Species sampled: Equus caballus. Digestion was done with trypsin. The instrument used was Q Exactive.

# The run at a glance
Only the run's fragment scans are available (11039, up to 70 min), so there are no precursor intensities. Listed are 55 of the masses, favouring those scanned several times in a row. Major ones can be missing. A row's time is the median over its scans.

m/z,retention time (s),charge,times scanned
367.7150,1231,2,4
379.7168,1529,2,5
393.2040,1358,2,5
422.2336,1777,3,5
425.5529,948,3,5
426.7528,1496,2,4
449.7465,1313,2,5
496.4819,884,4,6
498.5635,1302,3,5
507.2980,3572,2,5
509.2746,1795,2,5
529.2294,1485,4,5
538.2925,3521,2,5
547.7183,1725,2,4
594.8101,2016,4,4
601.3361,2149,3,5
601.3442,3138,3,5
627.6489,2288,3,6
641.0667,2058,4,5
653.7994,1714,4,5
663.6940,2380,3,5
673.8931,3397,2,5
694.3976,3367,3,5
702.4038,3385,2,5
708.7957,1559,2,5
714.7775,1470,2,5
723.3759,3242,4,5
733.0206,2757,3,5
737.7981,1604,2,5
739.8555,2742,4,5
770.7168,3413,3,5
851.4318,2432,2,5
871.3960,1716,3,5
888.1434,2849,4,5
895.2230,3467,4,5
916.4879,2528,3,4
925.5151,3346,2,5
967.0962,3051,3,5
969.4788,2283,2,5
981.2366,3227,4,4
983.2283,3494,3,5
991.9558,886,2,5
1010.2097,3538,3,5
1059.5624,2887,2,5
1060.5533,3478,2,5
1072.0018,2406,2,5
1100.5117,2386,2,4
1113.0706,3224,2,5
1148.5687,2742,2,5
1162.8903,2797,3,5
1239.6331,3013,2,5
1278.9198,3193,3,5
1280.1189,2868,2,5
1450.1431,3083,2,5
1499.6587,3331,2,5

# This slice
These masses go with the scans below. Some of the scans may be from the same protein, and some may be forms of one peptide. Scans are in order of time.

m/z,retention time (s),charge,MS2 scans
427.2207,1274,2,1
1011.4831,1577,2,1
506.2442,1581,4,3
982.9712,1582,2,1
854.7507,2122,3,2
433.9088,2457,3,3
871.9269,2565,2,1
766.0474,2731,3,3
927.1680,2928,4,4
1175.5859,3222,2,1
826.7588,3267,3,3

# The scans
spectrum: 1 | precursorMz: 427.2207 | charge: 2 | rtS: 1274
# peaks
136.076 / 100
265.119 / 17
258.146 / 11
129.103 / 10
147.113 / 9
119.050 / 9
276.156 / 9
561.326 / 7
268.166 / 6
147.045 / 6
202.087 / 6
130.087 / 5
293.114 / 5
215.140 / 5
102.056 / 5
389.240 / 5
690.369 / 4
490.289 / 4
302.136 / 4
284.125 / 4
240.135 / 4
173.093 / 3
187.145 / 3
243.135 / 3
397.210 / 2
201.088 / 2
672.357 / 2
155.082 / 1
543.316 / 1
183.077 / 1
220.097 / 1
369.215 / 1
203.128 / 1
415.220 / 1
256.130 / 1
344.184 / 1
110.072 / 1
Suggested sequence: YEATLEK
Certainty: 99%
Marked peaks:
147.113  y1
276.156  y2
389.240  y3
490.289  y4
561.326  y5
690.369  y6
293.114  b2
129.103  y1-H2O
130.087  y1-NH3
258.146  y2-H2O
543.316  y5-H2O
672.357  y6-H2O
265.119  a2
155.082  AT-H2O internal
173.093  AT internal
183.077  EA-H2O internal
187.145  TL-CO internal
201.088  EA internal
215.140  TL internal
243.135  LE internal
284.125  EAT-H2O internal
302.136  EAT internal
344.184  TLE internal
415.220  EATL internal
102.056  imm. E
136.076  imm. Y

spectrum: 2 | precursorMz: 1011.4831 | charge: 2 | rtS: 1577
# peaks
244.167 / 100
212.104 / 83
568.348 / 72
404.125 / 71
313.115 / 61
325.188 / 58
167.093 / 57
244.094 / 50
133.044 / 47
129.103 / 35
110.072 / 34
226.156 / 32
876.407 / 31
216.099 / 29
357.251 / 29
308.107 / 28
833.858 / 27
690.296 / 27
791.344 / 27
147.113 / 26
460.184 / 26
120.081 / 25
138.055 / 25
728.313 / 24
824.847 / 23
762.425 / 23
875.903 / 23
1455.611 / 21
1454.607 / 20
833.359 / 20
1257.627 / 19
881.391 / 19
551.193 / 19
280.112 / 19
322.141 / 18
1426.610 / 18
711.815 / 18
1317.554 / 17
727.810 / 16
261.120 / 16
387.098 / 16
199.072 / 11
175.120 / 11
Suggested sequence: NEC(cam)FLTHKDDH(cam)PNLPK
Certainty: 30%
Could also be: NEC(cam)FLTH(cam)KDDHPNLPK - 20%; NEC(cam)FLTHK(cam)DDHPNLPK - 10%; NEC(cam)FLTHKD(cam)DHPNLPK - 5%
Marked peaks for the first candidate:
147.113  y1
244.167  y2
357.251  y3
568.348  y5
762.425  y6
1257.627  y10
244.094  b2
404.125  b3
551.193  b4
1454.607  b11
727.810  b11^2+
833.359  b13^2+
129.103  y1-H2O
226.156  y2-H2O
387.098  b3-NH3
824.847  b13-NH3^2+
881.391  b14-NH3^2+
216.099  a2
212.104  PN internal
280.112  C(cam)F-CO internal
308.107  C(cam)F internal
325.188  PNL internal
110.072  imm. H
120.081  imm. F
133.044  imm. C(cam)
728.313  b11^2+ M+1
833.858  b13^2+ M+1
1455.611  b11 M+1

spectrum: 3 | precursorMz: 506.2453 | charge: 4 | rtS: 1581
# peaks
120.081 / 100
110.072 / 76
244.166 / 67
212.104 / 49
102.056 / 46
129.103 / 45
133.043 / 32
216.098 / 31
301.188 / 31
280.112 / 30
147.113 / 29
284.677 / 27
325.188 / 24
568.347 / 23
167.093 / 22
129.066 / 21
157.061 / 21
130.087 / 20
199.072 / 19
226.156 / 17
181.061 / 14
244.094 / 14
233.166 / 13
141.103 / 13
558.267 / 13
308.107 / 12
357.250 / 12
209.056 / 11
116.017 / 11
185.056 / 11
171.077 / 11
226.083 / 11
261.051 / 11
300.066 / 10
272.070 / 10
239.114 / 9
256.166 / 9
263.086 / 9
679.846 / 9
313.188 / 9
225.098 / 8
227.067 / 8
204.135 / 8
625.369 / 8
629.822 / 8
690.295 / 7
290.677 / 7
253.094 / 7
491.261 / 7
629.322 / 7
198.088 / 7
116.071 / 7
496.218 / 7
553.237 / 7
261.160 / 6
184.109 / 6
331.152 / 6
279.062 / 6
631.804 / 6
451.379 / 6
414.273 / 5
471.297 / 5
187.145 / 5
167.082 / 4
Suggested sequence: NEC(cam)FLTHKDDH(cam)PNLPK
Certainty: 25%
Could also be: NEC(cam)FLTH(cam)KDDHPNLPK - 25%; NEC(cam)FLTHK(cam)DDHPNLPK - 10%; NEC(cam)FLTHKDD(cam)HPNLPK - 5%
Marked peaks for the first candidate:
147.113  y1
244.166  y2
357.250  y3
471.297  y4
568.347  y5
284.677  y5^2+
629.322  y10^2+
679.846  y11^2+
491.261  y12^3+
244.094  b2
129.103  y1-H2O
130.087  y1-NH3
226.156  y2-H2O
226.083  b2-H2O
227.067  b2-NH3
216.098  a2
184.109  PN-CO internal
212.104  PN internal
233.166  FL-CO internal
239.114  TH internal
261.160  FL internal
280.112  C(cam)F-CO internal
308.107  C(cam)F internal
325.188  PNL internal
496.218  HKDD internal
553.237  KDDH(cam) internal
102.056  imm. E
110.072  imm. H
120.081  imm. F
133.043  imm. C(cam)
629.822  y10^2+ M+1

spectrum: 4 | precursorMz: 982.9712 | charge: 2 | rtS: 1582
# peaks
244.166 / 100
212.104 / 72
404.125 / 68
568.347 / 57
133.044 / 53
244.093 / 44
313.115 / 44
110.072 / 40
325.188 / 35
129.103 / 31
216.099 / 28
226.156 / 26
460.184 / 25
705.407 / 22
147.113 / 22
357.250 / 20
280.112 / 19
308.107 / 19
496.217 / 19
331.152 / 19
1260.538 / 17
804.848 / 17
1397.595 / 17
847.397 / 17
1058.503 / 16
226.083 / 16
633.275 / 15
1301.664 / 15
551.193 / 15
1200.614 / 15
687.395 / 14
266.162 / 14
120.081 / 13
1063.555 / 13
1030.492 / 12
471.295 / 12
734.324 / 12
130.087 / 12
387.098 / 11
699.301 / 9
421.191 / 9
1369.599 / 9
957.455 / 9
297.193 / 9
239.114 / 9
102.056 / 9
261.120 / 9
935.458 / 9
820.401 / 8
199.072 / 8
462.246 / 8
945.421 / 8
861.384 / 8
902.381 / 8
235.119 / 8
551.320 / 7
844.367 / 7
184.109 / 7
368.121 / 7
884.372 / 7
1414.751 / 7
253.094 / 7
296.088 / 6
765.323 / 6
Suggested sequence: NEC(cam)FLTHKDDHPNLPK
Certainty: 99%
Marked peaks:
147.113  y1
244.166  y2
357.250  y3
471.295  y4
568.347  y5
705.407  y6
935.458  y8
1063.555  y9
1200.614  y10
1301.664  y11
1414.751  y12
244.093  b2
404.125  b3
551.193  b4
765.323  b6
902.381  b7
1260.538  b10
1397.595  b11
699.301  b11^2+
804.848  b13^2+
861.384  b14^2+
129.103  y1-H2O
130.087  y1-NH3
226.156  y2-H2O
551.320  y5-NH3
226.083  b2-H2O
387.098  b3-NH3
884.372  b7-H2O
216.099  a2
1369.599  a11
184.109  PN-CO internal
212.104  PN internal
235.119  HP internal
239.114  TH internal
253.094  DH internal
266.162  HK internal
280.112  C(cam)F-CO internal
308.107  C(cam)F internal
325.188  PNL internal
368.121  DDH internal
421.191  C(cam)FL internal
462.246  HPNL internal
496.217  HKDD internal
102.056  imm. E
110.072  imm. H
120.081  imm. F
133.044  imm. C(cam)

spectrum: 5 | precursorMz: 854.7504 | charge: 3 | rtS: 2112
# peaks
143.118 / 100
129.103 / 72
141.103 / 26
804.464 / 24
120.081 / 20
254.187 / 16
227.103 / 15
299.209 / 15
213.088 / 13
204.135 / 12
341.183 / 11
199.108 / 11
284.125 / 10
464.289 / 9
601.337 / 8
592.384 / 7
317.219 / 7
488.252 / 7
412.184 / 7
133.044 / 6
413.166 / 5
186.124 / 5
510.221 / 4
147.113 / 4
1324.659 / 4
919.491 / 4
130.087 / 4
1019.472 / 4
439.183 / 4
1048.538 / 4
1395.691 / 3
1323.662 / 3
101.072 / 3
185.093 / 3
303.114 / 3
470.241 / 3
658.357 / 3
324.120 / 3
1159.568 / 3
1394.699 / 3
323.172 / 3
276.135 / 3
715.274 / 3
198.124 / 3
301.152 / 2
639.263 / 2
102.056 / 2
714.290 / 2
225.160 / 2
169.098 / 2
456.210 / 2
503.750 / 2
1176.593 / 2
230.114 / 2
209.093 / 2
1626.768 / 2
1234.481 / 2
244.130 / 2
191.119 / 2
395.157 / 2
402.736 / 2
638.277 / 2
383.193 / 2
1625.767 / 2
Suggested sequence: LK(cm)PEPDAQC(cam)AAFQEDPDKFLGK
Certainty: 35%
Could also be: (cm)-LKPEPDAQC(cam)AAFQEDPDKFLGK - 5%
Marked peaks for the first candidate:
147.113  y1
204.135  y2
317.219  y3
464.289  y4
592.384  y5
804.464  y7
402.736  y7^2+
919.491  y8
1048.538  y9
1176.593  y10
1323.662  y11
1394.699  y12
1625.767  y14
129.103  y1-H2O
130.087  y1-NH3
186.124  y2-H2O
299.209  y3-H2O
1159.568  y10-NH3
284.125  PDA internal
303.114  C(cam)AA internal
341.183  PDK internal
412.184  PDAQ internal
413.166  EPDA internal
439.183  PEPD internal
456.210  DPDK internal
488.252  PDKF internal
510.221  PEPDA internal
601.337  PDKFL internal
638.277  PEPDAQ internal
658.357  PDKFLG internal
101.072  imm. Q
102.056  imm. E
120.081  imm. F
133.044  imm. C(cam)
1324.659  y11 M+1
1395.691  y12 M+1
1626.768  y14 M+1

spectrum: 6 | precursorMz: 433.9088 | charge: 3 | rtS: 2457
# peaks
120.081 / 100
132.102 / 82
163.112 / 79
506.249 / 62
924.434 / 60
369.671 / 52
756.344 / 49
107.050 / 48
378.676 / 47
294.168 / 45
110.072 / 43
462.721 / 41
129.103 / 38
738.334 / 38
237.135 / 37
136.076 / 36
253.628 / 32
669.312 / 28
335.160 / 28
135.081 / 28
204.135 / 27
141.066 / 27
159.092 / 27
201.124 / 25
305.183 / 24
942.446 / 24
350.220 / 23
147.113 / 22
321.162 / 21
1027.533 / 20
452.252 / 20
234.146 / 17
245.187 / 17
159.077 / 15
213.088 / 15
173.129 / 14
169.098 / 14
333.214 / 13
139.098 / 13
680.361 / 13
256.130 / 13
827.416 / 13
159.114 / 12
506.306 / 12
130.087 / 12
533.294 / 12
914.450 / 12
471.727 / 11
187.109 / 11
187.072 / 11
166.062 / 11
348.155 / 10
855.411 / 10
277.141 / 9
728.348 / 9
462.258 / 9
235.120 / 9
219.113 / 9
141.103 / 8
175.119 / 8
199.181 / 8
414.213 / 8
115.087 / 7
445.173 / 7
Suggested sequence: RHPDYSVSLLL
Certainty: 99%
Marked peaks:
132.102  y1
245.187  y2
294.168  b2
506.249  b4
253.628  b4^2+
669.312  b5
335.160  b5^2+
756.344  b6
378.676  b6^2+
855.411  b7
942.446  b8
471.727  b8^2+
277.141  b2-NH3
187.109  b3-H2O^2+
738.334  b6-H2O
369.671  b6-H2O^2+
924.434  b8-H2O
462.721  b8-H2O^2+
728.348  a6
827.416  a7
914.450  a8
173.129  SL-CO internal
201.124  SL internal
213.088  PD internal
235.120  HP internal
110.072  imm. H
136.076  imm. Y

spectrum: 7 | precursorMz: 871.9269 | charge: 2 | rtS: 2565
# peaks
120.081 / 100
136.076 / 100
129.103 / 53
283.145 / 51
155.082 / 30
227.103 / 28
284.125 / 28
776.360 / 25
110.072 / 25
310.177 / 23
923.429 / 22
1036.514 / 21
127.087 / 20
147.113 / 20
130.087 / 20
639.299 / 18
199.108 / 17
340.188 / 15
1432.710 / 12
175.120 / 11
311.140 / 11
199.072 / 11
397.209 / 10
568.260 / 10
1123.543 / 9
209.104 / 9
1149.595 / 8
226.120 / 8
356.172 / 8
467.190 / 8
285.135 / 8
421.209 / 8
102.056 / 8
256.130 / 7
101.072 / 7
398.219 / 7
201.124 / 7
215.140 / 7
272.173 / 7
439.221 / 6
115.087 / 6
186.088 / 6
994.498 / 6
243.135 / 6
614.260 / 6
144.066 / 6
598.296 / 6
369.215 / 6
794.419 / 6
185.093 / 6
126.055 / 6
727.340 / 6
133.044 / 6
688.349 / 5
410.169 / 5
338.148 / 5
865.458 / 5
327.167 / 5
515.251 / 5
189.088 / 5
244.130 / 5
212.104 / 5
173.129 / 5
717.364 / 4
Suggested sequence: FYGPELLFHAEEYK
Certainty: 99%
Marked peaks:
147.113  y1
310.177  y2
439.221  y3
568.260  y4
639.299  y5
776.360  y6
923.429  y7
1036.514  y8
1149.595  y9
688.349  y11^2+
1432.710  y12
311.140  b2
129.103  y1-H2O
130.087  y1-NH3
421.209  y3-H2O
283.145  a2
127.087  GP-CO internal
155.082  GP internal
199.108  PE-CO internal
209.104  HA internal
215.140  EL-CO internal
227.103  PE internal
243.135  EL internal
284.125  GPE internal
285.135  FH internal
338.148  HAE internal
340.188  PEL internal
356.172  FHA internal
397.209  GPEL internal
398.219  LFH internal
467.190  HAEE internal
102.056  imm. E
110.072  imm. H
120.081  imm. F
136.076  imm. Y

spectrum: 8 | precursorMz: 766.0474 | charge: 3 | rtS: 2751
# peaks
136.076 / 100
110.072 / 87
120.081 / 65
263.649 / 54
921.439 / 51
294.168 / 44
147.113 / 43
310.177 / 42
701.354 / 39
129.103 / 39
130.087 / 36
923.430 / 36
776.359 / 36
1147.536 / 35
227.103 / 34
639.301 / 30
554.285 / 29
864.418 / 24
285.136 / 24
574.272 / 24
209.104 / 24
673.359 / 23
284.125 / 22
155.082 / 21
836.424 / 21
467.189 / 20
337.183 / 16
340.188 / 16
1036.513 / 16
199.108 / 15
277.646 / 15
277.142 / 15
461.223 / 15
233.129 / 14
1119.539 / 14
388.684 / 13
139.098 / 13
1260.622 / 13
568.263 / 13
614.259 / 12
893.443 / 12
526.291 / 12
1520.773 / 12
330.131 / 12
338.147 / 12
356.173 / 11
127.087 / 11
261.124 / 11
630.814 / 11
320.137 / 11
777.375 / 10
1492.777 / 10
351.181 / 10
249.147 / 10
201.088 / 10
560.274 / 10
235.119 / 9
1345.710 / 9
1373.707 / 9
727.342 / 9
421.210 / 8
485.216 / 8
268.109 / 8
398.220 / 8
Compared with scan 7, the neutral mass is about 553.28 Da heavier. Shared peaks include that scan's y1, y2, y4, y5, y6, y7 and y8. Moved by the same mass: that scan's b2 to 864.418 (b6 here).
Suggested sequence: RHPYFYGPELLFHAEEYK
Certainty: 99%
Marked peaks:
147.113  y1
310.177  y2
568.263  y4
639.301  y5
776.359  y6
388.684  y6^2+
923.430  y7
1036.513  y8
294.168  b2
554.285  b4
277.646  b4^2+
701.354  b5
351.181  b5^2+
864.418  b6
921.439  b7
461.223  b7^2+
1147.536  b9
574.272  b9^2+
1260.622  b10
630.814  b10^2+
1373.707  b11
1520.773  b12
129.103  y1-H2O
130.087  y1-NH3
421.210  y3-H2O
277.142  b2-NH3
526.291  a4
673.359  a5
836.424  a6
893.443  a7
1119.539  a9
1345.710  a11
1492.777  a12
127.087  GP-CO internal
155.082  GP internal
199.108  PE-CO internal
201.088  AE internal
209.104  HA internal
227.103  PE internal
233.129  PY-CO internal
235.119  HP internal
261.124  PY internal
284.125  GPE internal
285.136  FH internal
320.137  HAE-H2O internal
330.131  AEE internal
338.147  HAE internal
340.188  PEL internal
356.173  FHA internal
398.220  LFH internal
467.189  HAEE internal
485.216  FHAE internal
110.072  imm. H
120.081  imm. F
136.076  imm. Y

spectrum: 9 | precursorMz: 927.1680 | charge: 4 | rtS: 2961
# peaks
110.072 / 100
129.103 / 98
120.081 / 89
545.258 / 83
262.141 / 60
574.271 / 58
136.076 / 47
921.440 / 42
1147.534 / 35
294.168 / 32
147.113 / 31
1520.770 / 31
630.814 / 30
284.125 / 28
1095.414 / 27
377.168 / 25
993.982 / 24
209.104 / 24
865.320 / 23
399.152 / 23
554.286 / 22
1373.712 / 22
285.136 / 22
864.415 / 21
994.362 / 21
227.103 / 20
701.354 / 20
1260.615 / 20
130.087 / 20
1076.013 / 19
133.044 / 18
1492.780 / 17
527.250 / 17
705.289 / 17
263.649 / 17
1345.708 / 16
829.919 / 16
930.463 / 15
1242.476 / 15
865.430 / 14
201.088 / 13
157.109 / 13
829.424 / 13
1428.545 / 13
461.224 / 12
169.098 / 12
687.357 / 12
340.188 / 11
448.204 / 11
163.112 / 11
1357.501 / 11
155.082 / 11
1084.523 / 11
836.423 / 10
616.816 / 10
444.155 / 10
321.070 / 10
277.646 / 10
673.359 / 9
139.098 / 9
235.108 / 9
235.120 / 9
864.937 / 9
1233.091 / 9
Relative to scan 8, the neutral mass is about 1409.52 Da heavier. Shared peaks include that scan's b7^2+, b9, b9^2+, b10, b10^2+, b11, b12 and y1.
Suggested sequence: RHPYFYGPELLFHAEEYKADFTEC(cam)C(cam)PADDK
Certainty: 99%
Marked peaks:
147.113  y1
262.141  y2
377.168  y3
448.204  y4
545.258  y5
705.289  y6
865.320  y7
994.362  y8
1095.414  y9
1242.476  y10
1357.501  y11
1428.545  y12
294.168  b2
554.286  b4
277.646  b4^2+
701.354  b5
864.415  b6
921.440  b7
461.224  b7^2+
1147.534  b9
574.271  b9^2+
1260.615  b10
630.814  b10^2+
1373.712  b11
687.357  b11^2+
1520.770  b12
829.424  b13^2+
864.937  b14^2+
993.982  b16^2+
129.103  y1-H2O
130.087  y1-NH3
527.250  y5-H2O
673.359  a5
836.423  a6
1345.708  a11
1492.780  a12
155.082  GP internal
169.098  PA internal
201.088  AE internal
209.104  HA internal
227.103  PE internal
235.120  HP internal
284.125  GPE internal
285.136  FH internal
321.070  C(cam)C(cam) internal
340.188  PEL internal
399.152  PADD internal
444.155  C(cam)PAD internal
110.072  imm. H
120.081  imm. F
133.044  imm. C(cam)
136.076  imm. Y
829.919  b13^2+ M+1

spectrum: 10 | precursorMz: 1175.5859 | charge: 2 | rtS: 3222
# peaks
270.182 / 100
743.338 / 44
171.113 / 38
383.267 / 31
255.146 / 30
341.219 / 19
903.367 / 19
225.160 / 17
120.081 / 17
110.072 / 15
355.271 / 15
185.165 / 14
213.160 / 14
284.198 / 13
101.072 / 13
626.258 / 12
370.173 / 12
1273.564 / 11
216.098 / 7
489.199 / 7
Suggested sequence: GLVLVAFSQYLQQC(cam)PFEDHV
Certainty: 90%
Marked peaks:
255.146  y2
370.173  y3
743.338  y6
903.367  y7
171.113  b2
270.182  b3
383.267  b4
355.271  a4
185.165  LV-CO internal
213.160  LV internal
216.098  SQ internal
284.198  LVA internal
489.199  PFED internal
626.258  PFEDH internal
101.072  imm. Q
110.072  imm. H
120.081  imm. F

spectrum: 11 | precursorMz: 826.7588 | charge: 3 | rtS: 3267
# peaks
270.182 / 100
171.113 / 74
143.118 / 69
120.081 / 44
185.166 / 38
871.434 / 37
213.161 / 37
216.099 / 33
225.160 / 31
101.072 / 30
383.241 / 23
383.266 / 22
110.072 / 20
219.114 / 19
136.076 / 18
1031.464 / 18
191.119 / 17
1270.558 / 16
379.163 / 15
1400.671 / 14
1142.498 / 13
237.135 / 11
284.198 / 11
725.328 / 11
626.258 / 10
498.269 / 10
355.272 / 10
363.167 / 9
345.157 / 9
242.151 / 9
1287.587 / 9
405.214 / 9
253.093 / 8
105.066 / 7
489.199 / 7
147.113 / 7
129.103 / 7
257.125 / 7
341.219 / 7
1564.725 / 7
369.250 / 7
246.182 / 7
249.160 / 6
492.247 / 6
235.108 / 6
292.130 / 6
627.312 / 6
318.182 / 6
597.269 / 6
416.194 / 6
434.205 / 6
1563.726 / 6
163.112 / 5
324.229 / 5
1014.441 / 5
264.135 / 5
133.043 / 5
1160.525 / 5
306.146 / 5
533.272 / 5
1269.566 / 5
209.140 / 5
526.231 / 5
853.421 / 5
Against scan 10, this peptide measures about 128.10 Da heavier. The peaks in common include that scan's b2, b3 and b4. Moved by the same mass: that scan's y2 to 383.241 (y3 here), y3 to 498.269 (y4 here), y6 to 871.434 (y7 here), y7 to 1031.464 (y8 here).
Suggested sequence: GLVLVAFSQYLQQC(cam)PFEDHVK
Certainty: 99%
Marked peaks:
147.113  y1
246.182  y2
383.241  y3
498.269  y4
627.312  y5
871.434  y7
1031.464  y8
1287.587  y10
1400.671  y11
1563.726  y12
171.113  b2
270.182  b3
383.266  b4
129.103  y1-H2O
853.421  y7-H2O
1014.441  y8-NH3
1142.498  y9-NH3
1269.566  y10-H2O
1270.558  y10-NH3
143.118  a2
355.272  a4
185.166  LV-CO internal
191.119  AF-CO internal
209.140  HV-CO internal
213.161  LV internal
216.099  SQ internal
219.114  AF internal
235.108  FS internal
237.135  HV internal
242.151  LQ internal
253.093  DH internal
257.125  QQ internal
264.135  QY-CO internal
284.198  LVA internal
292.130  QY internal
306.146  AFS internal
318.182  VAF internal
345.157  FSQ-H2O internal
363.167  FSQ internal
379.163  SQY internal
405.214  QYL internal
434.205  AFSQ internal
489.199  PFED internal
492.247  SQYL internal
526.231  FSQY internal
533.272  QYLQ internal
626.258  PFEDH internal
725.328  PFEDHV internal
101.072  imm. Q
110.072  imm. H
120.081  imm. F
133.043  imm. C(cam)
136.076  imm. Y
1564.725  y12 M+1

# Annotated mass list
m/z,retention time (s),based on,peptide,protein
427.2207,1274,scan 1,YEATLEK,ALB
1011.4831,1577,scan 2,NEC(cam)FLTHKDDH(cam)PNLPK (only a guess),"ALB, if the peptide is right"
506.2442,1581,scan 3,NEC(cam)FLTHKDDH(cam)PNLPK (only a guess),"ALB, if the peptide is right"
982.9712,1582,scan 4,NEC(cam)FLTHKDDHPNLPK,ALB
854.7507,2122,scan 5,LK(cm)PEPDAQC(cam)AAFQEDPDKFLGK (only a guess),"ALB, if the peptide is right"
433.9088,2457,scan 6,RHPDYSVSLLL,ALB
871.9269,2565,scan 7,FYGPELLFHAEEYK,ALB
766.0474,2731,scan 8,RHPYFYGPELLFHAEEYK,ALB
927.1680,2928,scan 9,RHPYFYGPELLFHAEEYKADFTEC(cam)C(cam)PADDK,ALB
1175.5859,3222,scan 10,GLVLVAFSQYLQQC(cam)PFEDHV,ALB
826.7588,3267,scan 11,GLVLVAFSQYLQQC(cam)PFEDHVK,ALB

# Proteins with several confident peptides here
- Scans 1, 4, 6, 7, 8, 9, 10 and 11: 8 peptides of Albumin (ALB, P35747). These scans cover residues 45-65, 123-138, 168-197, 360-370 and 376-382 of its 607 residues. Scans 2, 3 and 5 may belong here too.